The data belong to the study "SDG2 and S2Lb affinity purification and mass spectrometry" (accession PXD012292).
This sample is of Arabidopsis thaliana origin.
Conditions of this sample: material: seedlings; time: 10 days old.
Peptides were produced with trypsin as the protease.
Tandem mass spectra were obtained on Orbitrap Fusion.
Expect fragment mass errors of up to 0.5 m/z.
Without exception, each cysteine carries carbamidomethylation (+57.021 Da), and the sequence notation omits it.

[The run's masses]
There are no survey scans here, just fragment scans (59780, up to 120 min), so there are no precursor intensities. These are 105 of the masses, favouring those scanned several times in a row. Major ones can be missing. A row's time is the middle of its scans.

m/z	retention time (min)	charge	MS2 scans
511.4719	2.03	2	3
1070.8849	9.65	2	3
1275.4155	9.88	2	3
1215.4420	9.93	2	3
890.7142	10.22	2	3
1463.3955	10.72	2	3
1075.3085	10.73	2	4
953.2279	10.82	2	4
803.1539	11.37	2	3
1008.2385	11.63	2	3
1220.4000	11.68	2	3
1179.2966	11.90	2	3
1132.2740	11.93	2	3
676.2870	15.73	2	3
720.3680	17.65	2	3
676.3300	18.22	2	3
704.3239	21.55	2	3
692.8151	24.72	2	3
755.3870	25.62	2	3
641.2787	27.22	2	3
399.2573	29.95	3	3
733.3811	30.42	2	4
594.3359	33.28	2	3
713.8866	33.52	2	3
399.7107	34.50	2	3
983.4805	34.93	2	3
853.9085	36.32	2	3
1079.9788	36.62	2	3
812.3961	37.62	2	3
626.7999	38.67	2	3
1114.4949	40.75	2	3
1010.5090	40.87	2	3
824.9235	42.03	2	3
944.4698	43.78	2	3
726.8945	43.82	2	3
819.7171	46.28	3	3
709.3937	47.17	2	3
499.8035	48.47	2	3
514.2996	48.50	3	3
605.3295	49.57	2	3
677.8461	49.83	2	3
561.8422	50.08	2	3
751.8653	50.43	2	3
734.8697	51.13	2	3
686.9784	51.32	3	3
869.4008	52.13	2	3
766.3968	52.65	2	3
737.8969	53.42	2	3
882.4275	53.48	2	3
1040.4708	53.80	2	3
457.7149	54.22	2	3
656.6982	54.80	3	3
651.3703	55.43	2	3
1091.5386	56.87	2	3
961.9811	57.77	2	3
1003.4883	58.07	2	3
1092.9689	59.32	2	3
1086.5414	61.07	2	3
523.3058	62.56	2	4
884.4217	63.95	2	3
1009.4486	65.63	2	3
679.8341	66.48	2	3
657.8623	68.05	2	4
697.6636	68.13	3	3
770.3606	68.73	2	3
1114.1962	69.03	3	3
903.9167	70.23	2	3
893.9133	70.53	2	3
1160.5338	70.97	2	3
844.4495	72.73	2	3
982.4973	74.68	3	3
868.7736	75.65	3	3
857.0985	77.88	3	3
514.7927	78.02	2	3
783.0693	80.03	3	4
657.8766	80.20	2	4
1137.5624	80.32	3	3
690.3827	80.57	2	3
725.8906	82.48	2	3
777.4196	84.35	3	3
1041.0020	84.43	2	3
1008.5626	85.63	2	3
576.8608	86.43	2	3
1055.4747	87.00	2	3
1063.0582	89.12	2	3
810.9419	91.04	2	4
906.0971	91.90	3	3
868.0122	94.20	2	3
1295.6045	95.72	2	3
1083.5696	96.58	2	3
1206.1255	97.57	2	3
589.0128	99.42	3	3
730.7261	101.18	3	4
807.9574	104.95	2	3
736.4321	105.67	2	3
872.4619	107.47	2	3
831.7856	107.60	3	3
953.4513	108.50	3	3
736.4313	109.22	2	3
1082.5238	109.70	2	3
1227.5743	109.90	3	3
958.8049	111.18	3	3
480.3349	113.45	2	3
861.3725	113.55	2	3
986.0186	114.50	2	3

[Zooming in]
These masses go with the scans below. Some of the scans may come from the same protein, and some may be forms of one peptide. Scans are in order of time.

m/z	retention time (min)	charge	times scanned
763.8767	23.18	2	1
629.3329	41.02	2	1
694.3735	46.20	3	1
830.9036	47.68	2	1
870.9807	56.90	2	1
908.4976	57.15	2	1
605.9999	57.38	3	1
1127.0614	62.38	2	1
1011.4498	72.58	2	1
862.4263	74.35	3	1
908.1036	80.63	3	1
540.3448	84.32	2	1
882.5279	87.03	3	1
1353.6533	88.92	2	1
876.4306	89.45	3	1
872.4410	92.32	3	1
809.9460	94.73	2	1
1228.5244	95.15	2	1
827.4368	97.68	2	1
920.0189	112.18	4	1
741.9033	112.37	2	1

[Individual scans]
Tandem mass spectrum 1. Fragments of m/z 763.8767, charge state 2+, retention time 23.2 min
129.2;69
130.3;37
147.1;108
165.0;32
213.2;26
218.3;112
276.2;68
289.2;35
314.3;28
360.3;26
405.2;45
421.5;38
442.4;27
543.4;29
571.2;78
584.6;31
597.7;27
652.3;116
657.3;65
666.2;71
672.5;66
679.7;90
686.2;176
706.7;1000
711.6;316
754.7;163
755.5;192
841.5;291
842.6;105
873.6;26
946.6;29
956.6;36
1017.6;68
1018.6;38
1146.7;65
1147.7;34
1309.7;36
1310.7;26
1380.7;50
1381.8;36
Fragment ions: 147.1 [y1 +K] | 218.3 [y2 +A] | 289.2 [y3 +A] | 360.3 [y4 +A] | 841.5 [y8] | 421.5 [y8++] | 956.6 [y9 +D] | 706.7 [y13++] | 213.2 [b2 +DP] | 314.3 [b3 +T] | 571.2 [b5 +QE] | 686.2 [b6 +D] | 1309.7 [b12] | 1380.7 [b13 +A] | 129.2 [y1-H2O] | 754.7 [precursor-H2O++] | 842.6 [y8 isotope] | 1310.7 [b12 isotope] | 1381.8 [b13 isotope]
Candidate sequences:
#1 DPTQEDPREVAAAK - secure

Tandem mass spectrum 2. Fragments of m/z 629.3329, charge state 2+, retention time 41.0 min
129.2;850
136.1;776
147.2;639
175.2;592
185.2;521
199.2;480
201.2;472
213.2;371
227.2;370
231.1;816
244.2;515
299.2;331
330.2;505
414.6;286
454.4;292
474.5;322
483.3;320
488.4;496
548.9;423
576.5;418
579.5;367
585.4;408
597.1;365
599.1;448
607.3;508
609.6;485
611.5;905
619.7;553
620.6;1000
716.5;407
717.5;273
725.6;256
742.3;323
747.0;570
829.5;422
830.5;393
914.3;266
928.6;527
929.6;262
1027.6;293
Fragment ions: 147.2 [y1 +K] | 488.4 [y4 +PED] | 716.5 [y6 +VE] | 829.5 [y7 +L] | 928.6 [y8 +V] | 1027.6 [y9 +V] | 231.1 [b2 +TE] | 330.2 [b3 +V] | 129.2 [y1-H2O] | 213.2 [b2-H2O] | 620.6 [precursor-H2O++] | 929.6 [y8 isotope]
Candidate sequences:
#1 TEVVLVEPEDK - secure

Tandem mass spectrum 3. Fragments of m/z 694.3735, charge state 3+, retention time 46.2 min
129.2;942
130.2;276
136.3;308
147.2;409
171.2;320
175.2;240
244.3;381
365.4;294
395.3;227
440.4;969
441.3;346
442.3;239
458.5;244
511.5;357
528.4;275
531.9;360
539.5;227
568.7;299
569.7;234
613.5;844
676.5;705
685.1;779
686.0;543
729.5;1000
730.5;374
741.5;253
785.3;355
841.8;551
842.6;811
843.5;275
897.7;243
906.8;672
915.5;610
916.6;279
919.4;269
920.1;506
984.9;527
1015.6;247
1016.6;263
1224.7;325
Fragment ions: 147.2 [y1 +K] | 729.5 [y8] | 365.4 [y8++] | 841.8 [y16++] | 906.8 [y17++ +E] | 984.9 [y19++ +GV] | 171.2 [b2 +LG] | 539.5 [b10++] | 1224.7 [b11 +F] | 129.2 [y1-H2O] | 897.7 [y17-H2O++] | 730.5 [y8 isotope]
Candidate sequences:
#1 LGVEGEHLELFKPGNSGAVK - probable

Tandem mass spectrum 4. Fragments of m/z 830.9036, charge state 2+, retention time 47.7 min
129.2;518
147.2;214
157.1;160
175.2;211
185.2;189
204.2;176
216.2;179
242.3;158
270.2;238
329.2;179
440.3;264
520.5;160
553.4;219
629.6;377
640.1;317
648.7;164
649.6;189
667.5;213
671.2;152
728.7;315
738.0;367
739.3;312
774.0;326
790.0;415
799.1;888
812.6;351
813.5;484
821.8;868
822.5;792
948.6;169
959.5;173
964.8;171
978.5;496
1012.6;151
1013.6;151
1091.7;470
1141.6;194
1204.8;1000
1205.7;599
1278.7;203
Fragment ions: 147.2 [y1 +K] | 204.2 [y2 +G] | 1012.6 [y9] | 1141.6 [y10 +E] | 1278.7 [y11 +H] | 640.1 [y11++] | 270.2 [b2 +[Acetyl]-LN] | 520.5 [b4 +IH] | 812.6 [b6 +EY] | 129.2 [y1-H2O] | 242.3 [a2] | 821.8 [precursor-H2O++]
Candidate sequences:
#1 [Acetyl]-LNIHEYQGAELM[Oxidation]GK - uncertain

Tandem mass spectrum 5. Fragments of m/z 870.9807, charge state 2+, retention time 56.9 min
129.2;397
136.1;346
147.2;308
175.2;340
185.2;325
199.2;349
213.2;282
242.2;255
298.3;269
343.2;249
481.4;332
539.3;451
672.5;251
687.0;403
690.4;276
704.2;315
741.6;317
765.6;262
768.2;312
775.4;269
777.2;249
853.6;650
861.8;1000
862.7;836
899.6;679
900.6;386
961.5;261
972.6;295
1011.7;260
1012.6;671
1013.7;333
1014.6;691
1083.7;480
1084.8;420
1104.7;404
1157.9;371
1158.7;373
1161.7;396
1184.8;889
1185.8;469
Fragment ions: 147.2 [y1 +K] | 899.6 [y9] | 1012.6 [y10 +L] | 1083.7 [y11 +A] | 1184.8 [y12 +T] | 343.2 [b4] | 129.2 [y1-H2O] | 242.2 [y2-H2O] | 539.3 [b6-H2O] | 972.6 [a11] | 741.6 [y7 or b16++] | 861.8 [precursor-H2O++] | 900.6 [y9 isotope] | 1013.7 [y10 isotope] | 1185.8 [y12 isotope]
Candidate sequences:
#1 AAAETLTALASHSSGLIK - probable

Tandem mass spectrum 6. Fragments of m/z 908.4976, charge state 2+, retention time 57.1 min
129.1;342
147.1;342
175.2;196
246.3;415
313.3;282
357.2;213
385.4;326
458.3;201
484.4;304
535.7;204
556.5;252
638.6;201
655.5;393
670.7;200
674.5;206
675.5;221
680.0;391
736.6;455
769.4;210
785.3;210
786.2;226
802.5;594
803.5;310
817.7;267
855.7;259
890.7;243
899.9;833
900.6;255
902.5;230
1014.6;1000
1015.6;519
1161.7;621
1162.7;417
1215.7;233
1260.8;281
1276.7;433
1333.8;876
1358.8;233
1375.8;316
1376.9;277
Fragment ions: 147.1 [y1 +K] | 246.3 [y2 +V] | 458.3 [y4 +LV] | 674.5 [y6 +SE] | 803.5 [y7 +E] | 1014.6 [y9 +PN] | 1161.7 [y10 +F] | 1260.8 [y11 +V] | 1375.8 [y12 +D] | 313.3 [b3 +KAI] | 556.5 [b5 +QD] | 655.5 [b6 +V] | 802.5 [b7 +F] | 680.0 [b12++] | 736.6 [b13++ +L] | 786.2 [b14++ +V] | 129.1 [y1-H2O] | 1358.8 [b12 or y12-NH3] | 899.9 [precursor-H2O++] | 1015.6 [y9 isotope] | 1162.7 [y10 isotope] | 1376.9 [y12 isotope]
Candidate sequences:
#1 KAIQDVFPNESELVVK - secure

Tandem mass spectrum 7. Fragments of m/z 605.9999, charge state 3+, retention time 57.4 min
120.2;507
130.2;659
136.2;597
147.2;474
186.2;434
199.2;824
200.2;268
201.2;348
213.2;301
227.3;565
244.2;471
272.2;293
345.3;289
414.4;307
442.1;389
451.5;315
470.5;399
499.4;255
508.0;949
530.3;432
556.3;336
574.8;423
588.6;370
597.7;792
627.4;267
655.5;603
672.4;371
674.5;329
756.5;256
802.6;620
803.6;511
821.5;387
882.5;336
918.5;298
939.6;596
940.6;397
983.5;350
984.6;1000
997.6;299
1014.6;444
The same neutral mass as scan 6, in a different charge state and at about the same time. Recurring here: that scan's b5, b6, b7, y1, y6, y7 and y9.
Fragment ions: 147.2 [y1 +K] | 345.3 [y3 +VV] | 674.5 [y6 +SEL] | 803.6 [y7 +E] | 1014.6 [y9 +PN] | 508.0 [y9++] | 556.3 [b5] | 655.5 [b6 +V] | 802.6 [b7 +F] | 997.6 [y9-NH3] | 627.4 [a6] | 120.2 [imm. F]
Candidate sequences:
#1 KAIQDVFPNESELVVK - secure

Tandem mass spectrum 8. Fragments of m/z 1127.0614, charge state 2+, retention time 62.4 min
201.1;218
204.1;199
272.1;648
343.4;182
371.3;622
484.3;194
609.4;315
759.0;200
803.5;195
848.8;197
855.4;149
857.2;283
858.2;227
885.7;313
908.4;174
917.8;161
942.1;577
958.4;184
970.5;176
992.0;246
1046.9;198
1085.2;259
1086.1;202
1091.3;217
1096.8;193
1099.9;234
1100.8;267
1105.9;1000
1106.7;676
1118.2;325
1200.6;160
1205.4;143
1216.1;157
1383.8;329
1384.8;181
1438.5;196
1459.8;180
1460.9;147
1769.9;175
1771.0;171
Fragment ions: 204.1 [y2 +GK] | 609.4 [y6] | 970.5 [y9 +TM[Oxidation]I] | 1200.6 [y11 +TE] | 857.2 [y16++] | 1769.9 [y17 +G] | 885.7 [y17++] | 942.1 [y18++ +I] | 201.1 [b2 +TV] | 272.1 [b3 +A] | 371.3 [b4 +V] | 484.3 [b5 +I] | 343.4 [a4] | 1118.2 [precursor-H2O++] | 1771.0 [y17 isotope]
Candidate sequences:
#1 TVAVIGPNSDVTETM[Oxidation]IGNYAGK - secure

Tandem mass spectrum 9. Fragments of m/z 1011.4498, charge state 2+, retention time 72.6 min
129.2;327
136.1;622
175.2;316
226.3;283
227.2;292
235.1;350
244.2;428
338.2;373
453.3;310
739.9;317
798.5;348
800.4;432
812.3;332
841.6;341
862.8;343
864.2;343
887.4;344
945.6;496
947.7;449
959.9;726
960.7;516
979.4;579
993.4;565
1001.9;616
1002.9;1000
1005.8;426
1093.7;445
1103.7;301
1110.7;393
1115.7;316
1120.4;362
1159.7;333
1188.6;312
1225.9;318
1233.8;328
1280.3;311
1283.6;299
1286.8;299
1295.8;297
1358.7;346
Fragment ions: 175.2 [y1 +R] | 338.2 [y2 +Y] | 453.3 [y3 +D] | 798.5 [y6 +M[Oxidation]VV] | 1115.7 [y9 +DSD] | 1358.7 [y11 +GW] | 235.1 [b2 +SF] | 1283.6 [y10-H2O] | 1002.9 [precursor-H2O++] | 136.1 [imm. Y]
Candidate sequences:
#1 SFISTQGWDSDM[Oxidation]VVDYR - probable

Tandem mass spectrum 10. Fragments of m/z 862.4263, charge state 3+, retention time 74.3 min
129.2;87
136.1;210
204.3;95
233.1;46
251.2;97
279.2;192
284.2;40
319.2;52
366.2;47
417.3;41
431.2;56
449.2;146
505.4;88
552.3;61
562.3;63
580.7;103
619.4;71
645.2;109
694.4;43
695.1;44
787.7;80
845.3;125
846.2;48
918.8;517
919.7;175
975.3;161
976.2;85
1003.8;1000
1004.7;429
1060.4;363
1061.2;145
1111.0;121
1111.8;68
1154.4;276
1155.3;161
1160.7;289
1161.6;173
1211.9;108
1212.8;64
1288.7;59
Fragment ions: 204.3 [y2 +GK] | 319.2 [y3 +D] | 505.4 [y5 +SV] | 1160.7 [y12] | 580.7 [y12++] | 1288.7 [y13 +K] | 645.2 [y13++] | 694.4 [y14++ +V] | 787.7 [y16++ +AD] | 845.3 [y17++ +D] | 918.8 [y18++ +F] | 975.3 [y19++ +I] | 1003.8 [y20++ +G] | 1060.4 [y21++ +L] | 1111.0 [y22++ +T] | 1154.4 [y23++ +S] | 1211.9 [y24++ +D] | 279.2 [b2 +YD] | 366.2 [b3 +S] | 129.2 [y1-H2O] | 562.3 [b5-H2O] | 619.4 [b6-H2O] | 251.2 [a2] | 552.3 [a5] | 449.2 [b4-H2O or b8++] | 1161.6 [y12 isotope]
Candidate sequences:
#1 YDSTLGIFDADVKPSGETAISVDGK - secure

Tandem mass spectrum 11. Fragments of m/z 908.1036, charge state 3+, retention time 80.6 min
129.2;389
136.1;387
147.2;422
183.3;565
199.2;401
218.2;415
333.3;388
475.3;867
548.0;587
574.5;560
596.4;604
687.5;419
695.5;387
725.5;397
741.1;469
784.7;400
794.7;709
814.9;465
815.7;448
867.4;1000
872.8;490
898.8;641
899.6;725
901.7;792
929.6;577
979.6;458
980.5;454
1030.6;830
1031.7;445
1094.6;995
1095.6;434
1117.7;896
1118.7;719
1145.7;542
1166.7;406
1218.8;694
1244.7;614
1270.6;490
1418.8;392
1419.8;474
Fragment ions: 147.2 [y1 +K] | 218.2 [y2 +A] | 333.3 [y3 +D] | 475.3 [y5 +AA] | 574.5 [y6 +V] | 687.5 [y7 +L] | 929.6 [y9 +NQ] | 1030.6 [y10 +T] | 1117.7 [y11 +S] | 1218.8 [y12 +T] | 1418.8 [y14 +AE] | 814.9 [y16++ +PL] | 867.4 [b7] | 1094.6 [b9 +IN] | 129.2 [y1-H2O] | 199.2 [b2-H2O] | 1031.7 [y10 isotope] | 1095.6 [b9 isotope] | 1118.7 [y11 isotope]
Candidate sequences:
#1 TDCTM[Oxidation]LEINPLAETSTNQLVAADAK - secure

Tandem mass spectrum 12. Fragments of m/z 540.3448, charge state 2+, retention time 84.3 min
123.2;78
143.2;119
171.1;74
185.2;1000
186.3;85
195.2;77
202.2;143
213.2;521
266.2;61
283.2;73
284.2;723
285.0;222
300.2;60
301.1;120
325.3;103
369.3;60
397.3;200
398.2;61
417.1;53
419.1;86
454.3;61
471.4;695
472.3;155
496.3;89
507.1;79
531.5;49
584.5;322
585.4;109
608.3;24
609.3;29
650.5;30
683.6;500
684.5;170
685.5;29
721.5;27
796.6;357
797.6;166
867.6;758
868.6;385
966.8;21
Fragment ions: 471.4 [y4] | 584.5 [y5 +L] | 683.6 [y6 +V] | 796.6 [y7 +L] | 867.6 [y8 +A] | 966.8 [y9 +V] | 213.2 [b2 +[Acetyl]-AV] | 284.2 [b3 +A] | 397.3 [b4 +L] | 496.3 [b5 +V] | 454.3 [y4-NH3] | 195.2 [b2-H2O] | 266.2 [b3-H2O] | 185.2 [a2] | 369.3 [a4] | 531.5 [precursor-H2O++] | 398.2 [b4 isotope] | 472.3 [y4 isotope] | 585.4 [y5 isotope] | 684.5 [y6 isotope] | 797.6 [y7 isotope] | 868.6 [y8 isotope]
Candidate sequences:
#1 [Acetyl]-AVALVLPNLK - favoured

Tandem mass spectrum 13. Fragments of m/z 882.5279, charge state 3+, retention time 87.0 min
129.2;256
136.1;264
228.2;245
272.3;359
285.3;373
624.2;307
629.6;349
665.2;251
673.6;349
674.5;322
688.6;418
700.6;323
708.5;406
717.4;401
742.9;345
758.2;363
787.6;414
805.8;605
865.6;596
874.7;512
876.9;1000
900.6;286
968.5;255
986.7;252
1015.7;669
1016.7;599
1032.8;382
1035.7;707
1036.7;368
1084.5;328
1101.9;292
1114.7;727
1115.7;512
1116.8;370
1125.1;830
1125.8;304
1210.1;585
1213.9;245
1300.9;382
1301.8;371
Fragment ions: 688.6 [y6] | 787.6 [y7 +V] | 900.6 [y8 +L] | 1015.7 [y9 +D] | 1114.7 [y10 +V] | 1213.9 [y11 +V] | 1300.9 [y12 +S] | 700.6 [y13++ +V] | 805.8 [y15++ +PN] | 1032.8 [y19++] | 1125.1 [y21++ +AL] | 1210.1 [y23++ +GI] | 228.2 [b2 +LN] | 285.3 [b3 +G] | 1035.7 [b10] | 624.2 [b12++ +PN] | 673.6 [b13++ +V] | 717.4 [b14++ +S] | 129.2 [y1-H2O] | 665.2 [b13-NH3++] | 876.9 [precursor-H2O+++] | 1036.7 [b10 isotope] | 1115.7 [y10 isotope] | 1301.8 [y12 isotope]
Candidate sequences:
#1 LNGIALRVPTPNVSVVDLVVQVSKK - secure

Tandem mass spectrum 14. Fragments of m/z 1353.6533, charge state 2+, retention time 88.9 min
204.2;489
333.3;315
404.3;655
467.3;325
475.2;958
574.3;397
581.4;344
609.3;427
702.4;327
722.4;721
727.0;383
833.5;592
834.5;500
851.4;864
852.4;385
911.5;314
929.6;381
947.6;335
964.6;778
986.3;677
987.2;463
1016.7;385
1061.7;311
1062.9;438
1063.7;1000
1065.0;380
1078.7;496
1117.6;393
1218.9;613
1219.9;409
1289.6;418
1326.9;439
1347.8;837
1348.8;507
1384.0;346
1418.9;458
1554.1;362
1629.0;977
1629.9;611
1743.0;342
Relative to scan 11, this peptide measures about 16.00 Da lighter. Recurring here: scan 11's y3, y5, y6, y9, y11, y12 and y14. Moved by the same mass: scan 11's b7 to 851.4, b9 to 1078.7.
Fragment ions: 333.3 [y3 +DAK] | 404.3 [y4 +A] | 475.2 [y5 +A] | 574.3 [y6 +V] | 929.6 [y9 +NQL] | 1117.6 [y11 +ST] | 1218.9 [y12 +T] | 1347.8 [y13 +E] | 1418.9 [y14 +A] | 1629.0 [y16 +PL] | 1743.0 [y17 +N] | 609.3 [b5] | 722.4 [b6 +L] | 851.4 [b7 +E] | 964.6 [b8 +I] | 1078.7 [b9 +N] | 833.5 [b7-H2O] | 852.4 [b7 isotope] | 1219.9 [y12 isotope] | 1348.8 [y13 isotope] | 1629.9 [y16 isotope]
Candidate sequences:
#1 TDCTMLEINPLAETSTNQLVAADAK - secure

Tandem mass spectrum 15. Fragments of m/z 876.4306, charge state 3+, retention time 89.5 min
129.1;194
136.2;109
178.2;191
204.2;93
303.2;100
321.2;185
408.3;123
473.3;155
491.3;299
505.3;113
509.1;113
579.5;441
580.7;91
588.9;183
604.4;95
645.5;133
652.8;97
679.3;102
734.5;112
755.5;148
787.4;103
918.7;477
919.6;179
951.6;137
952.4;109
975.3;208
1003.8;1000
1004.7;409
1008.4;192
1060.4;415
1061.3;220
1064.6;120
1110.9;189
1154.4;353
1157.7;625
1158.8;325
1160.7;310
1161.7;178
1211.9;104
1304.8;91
Compared with scan 10, the neutral mass is about 42.01 Da heavier. The peaks in common include scan 10's y16++, y18++, y19++, y20++, y21++, y22++, y23++ and y24++. Shifted by that mass: scan 10's b2 to 321.2, b3 to 408.3.
Fragment ions: 204.2 [y2 +GK] | 505.3 [y5 +SVD] | 1160.7 [y12] | 787.4 [y16++] | 918.7 [y18++ +FD] | 975.3 [y19++ +I] | 1003.8 [y20++ +G] | 1060.4 [y21++ +L] | 1110.9 [y22++ +T] | 1154.4 [y23++ +S] | 1211.9 [y24++ +D] | 321.2 [b2 +[Acetyl]-YD] | 408.3 [b3 +S] | 509.1 [b4 +T] | 679.3 [b6 +LG] | 734.5 [b13++] | 129.1 [y1-H2O] | 303.2 [b2-H2O] | 491.3 [b4-H2O] | 604.4 [b5-H2O] | 178.2 [a1] | 136.2 [imm. Y] | 1161.7 [y12 isotope]
Candidate sequences:
#1 [Acetyl]-YDSTLGIFDADVKPSGETAISVDGK - favoured

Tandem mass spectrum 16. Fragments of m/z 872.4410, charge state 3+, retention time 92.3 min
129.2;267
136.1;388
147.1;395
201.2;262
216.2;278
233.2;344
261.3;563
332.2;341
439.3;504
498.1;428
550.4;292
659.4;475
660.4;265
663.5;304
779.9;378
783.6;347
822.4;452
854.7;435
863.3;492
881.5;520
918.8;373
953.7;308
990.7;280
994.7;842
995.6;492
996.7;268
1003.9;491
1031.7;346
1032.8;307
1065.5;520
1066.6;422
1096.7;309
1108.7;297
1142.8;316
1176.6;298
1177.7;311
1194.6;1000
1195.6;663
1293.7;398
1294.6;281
Fragment ions: 147.1 [y1 +K] | 439.3 [y3 +YE] | 659.4 [y5 +GY] | 822.4 [y6 +Y] | 1065.5 [y8 +NE] | 1194.6 [y9 +E] | 1293.7 [y10 +V] | 1142.8 [y20++] | 261.3 [b2 +LF] | 332.2 [b3 +A] | 881.5 [b9] | 994.7 [b10 +I] | 129.2 [y1-H2O] | 1176.6 [y9-H2O] | 233.2 [a2] | 136.1 [imm. Y] | 660.4 [y5 isotope] | 995.6 [b10 isotope] | 1066.6 [y8 isotope] | 1195.6 [y9 isotope] | 1294.6 [y10 isotope]
Candidate sequences:
#1 LFAPQGGPIILSQVENEYGYYEK - secure

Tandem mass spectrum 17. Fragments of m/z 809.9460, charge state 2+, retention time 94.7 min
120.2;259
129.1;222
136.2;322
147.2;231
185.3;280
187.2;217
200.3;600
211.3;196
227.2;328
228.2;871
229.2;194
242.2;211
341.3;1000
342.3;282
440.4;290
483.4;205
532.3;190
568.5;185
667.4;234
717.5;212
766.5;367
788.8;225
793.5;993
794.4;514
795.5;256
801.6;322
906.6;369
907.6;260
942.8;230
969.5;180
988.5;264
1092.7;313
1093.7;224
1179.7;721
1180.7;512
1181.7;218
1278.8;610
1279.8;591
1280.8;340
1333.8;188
Fragment ions: 147.2 [y1 +K] | 793.5 [y7] | 906.6 [y8 +I] | 1092.7 [y9 +W] | 1179.7 [y10 +S] | 1278.8 [y11 +V] | 228.2 [b2 +NL] | 341.3 [b3 +I] | 440.4 [b4 +V] | 129.1 [y1-H2O] | 242.2 [y2-H2O] | 211.3 [b2-NH3] | 200.3 [a2] | 136.2 [imm. Y] | 794.4 [y7 isotope] | 907.6 [y8 isotope] | 1093.7 [y9 isotope] | 1180.7 [y10 isotope] | 1279.8 [y11 isotope]
Candidate sequences:
#1 NLIVSWIPYADSLK - secure

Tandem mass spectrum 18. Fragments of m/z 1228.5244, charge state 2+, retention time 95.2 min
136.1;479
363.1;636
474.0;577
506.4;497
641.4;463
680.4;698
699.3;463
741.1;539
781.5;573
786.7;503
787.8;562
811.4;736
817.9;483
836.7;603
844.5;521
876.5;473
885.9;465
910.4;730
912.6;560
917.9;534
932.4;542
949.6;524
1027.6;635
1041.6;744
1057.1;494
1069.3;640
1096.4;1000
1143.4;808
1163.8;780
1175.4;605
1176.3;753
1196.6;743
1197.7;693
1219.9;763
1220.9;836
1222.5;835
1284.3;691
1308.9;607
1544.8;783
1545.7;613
Fragment ions: 680.4 [y6] | 811.4 [y7 +M] | 910.4 [y8 +V] | 1041.6 [y9 +M] | 1544.8 [y14] | 363.1 [b3 +CSD] | 912.6 [b8] | 1027.6 [b9 +D] | 781.5 [b7-H2O] | 1219.9 [precursor-H2O++] | 1545.7 [y14 isotope]
Candidate sequences:
#1 CSDFSTTIDSSLTMVMGDDM[Oxidation]VK - probable

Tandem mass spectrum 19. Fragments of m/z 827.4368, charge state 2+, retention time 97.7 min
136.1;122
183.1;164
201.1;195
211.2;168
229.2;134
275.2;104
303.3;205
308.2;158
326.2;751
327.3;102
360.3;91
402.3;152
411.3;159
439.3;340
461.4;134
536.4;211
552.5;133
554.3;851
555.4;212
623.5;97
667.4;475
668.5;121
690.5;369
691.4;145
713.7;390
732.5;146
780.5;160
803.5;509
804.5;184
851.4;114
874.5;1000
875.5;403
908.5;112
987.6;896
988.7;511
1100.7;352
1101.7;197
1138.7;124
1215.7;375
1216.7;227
Fragment ions: 303.3 [y3 +GVK] | 360.3 [y4 +G] | 461.4 [y5 +T] | 690.5 [y7 +ND] | 803.5 [y8 +I] | 402.3 [y8++] | 874.5 [y9 +A] | 987.6 [y10 +I] | 1100.7 [y11 +I] | 1215.7 [y12 +D] | 713.7 [y14++ +PL] | 229.2 [b2 +[Delta:H(2)C(2)]-DS] | 326.2 [b3 +P] | 439.3 [b4 +L] | 554.3 [b5 +D] | 667.4 [b6 +I] | 780.5 [b7 +I] | 851.4 [b8 +A] | 211.2 [b2-H2O] | 308.2 [b3-H2O] | 536.4 [b5-H2O] | 201.1 [a2] | 411.3 [a4] | 555.4 [b5 isotope] | 668.5 [b6 isotope] | 691.4 [y7 isotope] | 804.5 [y8 isotope] | 875.5 [y9 isotope] | 988.7 [y10 isotope] | 1101.7 [y11 isotope] | 1216.7 [y12 isotope]
Candidate sequences:
#1 [Delta:H(2)C(2)]-DSPLDIIAINDTGGVK - probable

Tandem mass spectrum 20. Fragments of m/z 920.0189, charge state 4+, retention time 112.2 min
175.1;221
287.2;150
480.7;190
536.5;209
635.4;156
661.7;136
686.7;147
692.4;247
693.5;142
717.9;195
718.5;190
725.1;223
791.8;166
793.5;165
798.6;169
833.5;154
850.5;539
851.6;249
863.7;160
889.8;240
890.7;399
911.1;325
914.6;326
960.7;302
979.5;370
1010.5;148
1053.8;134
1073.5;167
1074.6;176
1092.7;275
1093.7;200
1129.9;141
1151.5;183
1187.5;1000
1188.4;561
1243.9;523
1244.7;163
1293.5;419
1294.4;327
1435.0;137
Fragment ions: 175.1 [y1 +R] | 635.4 [y5] | 692.4 [y6 +G] | 793.5 [y7 +T] | 850.5 [y8 +G] | 979.5 [y9 +E] | 1092.7 [y10 +I] | 661.7 [b12++] | 1435.0 [b13 +L] | 717.9 [b13++] | 1129.9 [b20++] | 1187.5 [b21++ +D] | 791.8 [b21+++] | 1243.9 [b22++ +I] | 1293.5 [b23++ +V] | 833.5 [y8-NH3] | 1074.6 [y10-H2O] | 914.6 [b16-H2O++] | 536.5 [y4 or b5-NH3] | 1073.5 [y19++ or b19++] | 693.5 [y6 isotope] | 851.6 [y8 isotope]
Candidate sequences:
#1 IIQVVSNRNPSLLPWKELGIDIVIEGTGVFVDR - secure

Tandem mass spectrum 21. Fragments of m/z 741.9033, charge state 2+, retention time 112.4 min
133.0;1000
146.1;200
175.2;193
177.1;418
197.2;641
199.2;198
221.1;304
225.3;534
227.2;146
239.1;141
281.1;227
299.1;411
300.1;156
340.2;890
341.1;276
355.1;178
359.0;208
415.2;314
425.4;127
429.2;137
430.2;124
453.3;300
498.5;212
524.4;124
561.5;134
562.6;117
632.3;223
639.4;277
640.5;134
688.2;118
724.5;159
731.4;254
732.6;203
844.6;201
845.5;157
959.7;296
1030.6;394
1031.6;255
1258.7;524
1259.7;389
Fragment ions: 561.5 [y4] | 632.3 [y5 +A] | 731.4 [y6 +V] | 844.6 [y7 +I] | 959.7 [y8 +D] | 1030.6 [y9 +A] | 1258.7 [y11 +DL] | 225.3 [b2 +[Delta:H(2)C(2)]-VV] | 340.2 [b3 +D] | 453.3 [b4 +L] | 524.4 [b5 +A] | 639.4 [b6 +D] | 429.2 [y3-H2O] | 197.2 [a2] | 425.4 [a4] | 724.5 [a7] | 640.5 [b6 isotope] | 1031.6 [y9 isotope] | 1259.7 [y11 isotope]
Candidate sequences:
#1 [Delta:H(2)C(2)]-VVDLADIVANNWK - probable

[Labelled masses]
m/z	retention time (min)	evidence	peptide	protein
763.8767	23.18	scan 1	DPTQEDPREVAAAK	At2g20420
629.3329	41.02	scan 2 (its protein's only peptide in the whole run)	TEVVLVEPEDK	FMOGS-OX5 (rests on one peptide)
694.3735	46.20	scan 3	LGVEGEHLELFKPGNSGAVK	BGAL10
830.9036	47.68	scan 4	[Acetyl]-LNIHEYQGAELM[Oxidation]GK (uncertain)	At2g20420, if the peptide is right
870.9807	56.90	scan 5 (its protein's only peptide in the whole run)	AAAETLTALASHSSGLIK	TOR1 (rests on one peptide)
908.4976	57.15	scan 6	KAIQDVFPNESELVVK	At2g20420
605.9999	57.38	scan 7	KAIQDVFPNESELVVK	At2g20420
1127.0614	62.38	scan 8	TVAVIGPNSDVTETM[Oxidation]IGNYAGK	BXL1
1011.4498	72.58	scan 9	SFISTQGWDSDM[Oxidation]VVDYR	PTAC6
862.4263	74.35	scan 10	YDSTLGIFDADVKPSGETAISVDGK	GAPA1
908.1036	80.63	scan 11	TDCTM[Oxidation]LEINPLAETSTNQLVAADAK	At2g20420
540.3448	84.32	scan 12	[Acetyl]-AVALVLPNLK (uncertain)	GAPA1 (or a close relative), if the peptide is right
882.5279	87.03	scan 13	LNGIALRVPTPNVSVVDLVVQVSKK	GAPA1 (or a close relative)
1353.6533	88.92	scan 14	TDCTMLEINPLAETSTNQLVAADAK	At2g20420
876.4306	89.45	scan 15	[Acetyl]-YDSTLGIFDADVKPSGETAISVDGK (uncertain)	GAPA1, if the peptide is right
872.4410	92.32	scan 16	LFAPQGGPIILSQVENEYGYYEK	BGAL10
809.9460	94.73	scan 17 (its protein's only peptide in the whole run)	NLIVSWIPYADSLK	RST1 (rests on one peptide)
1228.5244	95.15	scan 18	CSDFSTTIDSSLTMVMGDDM[Oxidation]VK	GAPA1
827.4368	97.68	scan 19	[Delta:H(2)C(2)]-DSPLDIIAINDTGGVK	GAPA1
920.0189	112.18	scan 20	IIQVVSNRNPSLLPWKELGIDIVIEGTGVFVDR	GAPA1
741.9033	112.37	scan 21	[Delta:H(2)C(2)]-VVDLADIVANNWK	GAPA1 (or a close relative)

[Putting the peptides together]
- Scans 1, 6, 7, 11 and 14: 3 peptides of Succinate--CoA ligase [ADP-forming] subunit beta, mitochondrial (At2g20420, O82662). These scans cover residues 59-74, 225-249 and 268-281 of its 421 residues. Scan 4 may belong here too.
- Scans 3 and 16: 2 peptides of Beta-galactosidase 10 (BGAL10, Q9FN08). These scans cover residues 172-194 and 593-612 of its 741 residues.
- Scans 10, 13, 18, 19, 20 and 21: 6 peptides of Glyceraldehyde-3-phosphate dehydrogenase GAPA1, chloroplastic (GAPA1, P25856). These scans cover residues 85-100, 108-165, 288-312, 348-369 and 384-396 of its 396 residues. 2 of the peptides could also come from a close relative. Scans 12 and 15 may belong here too.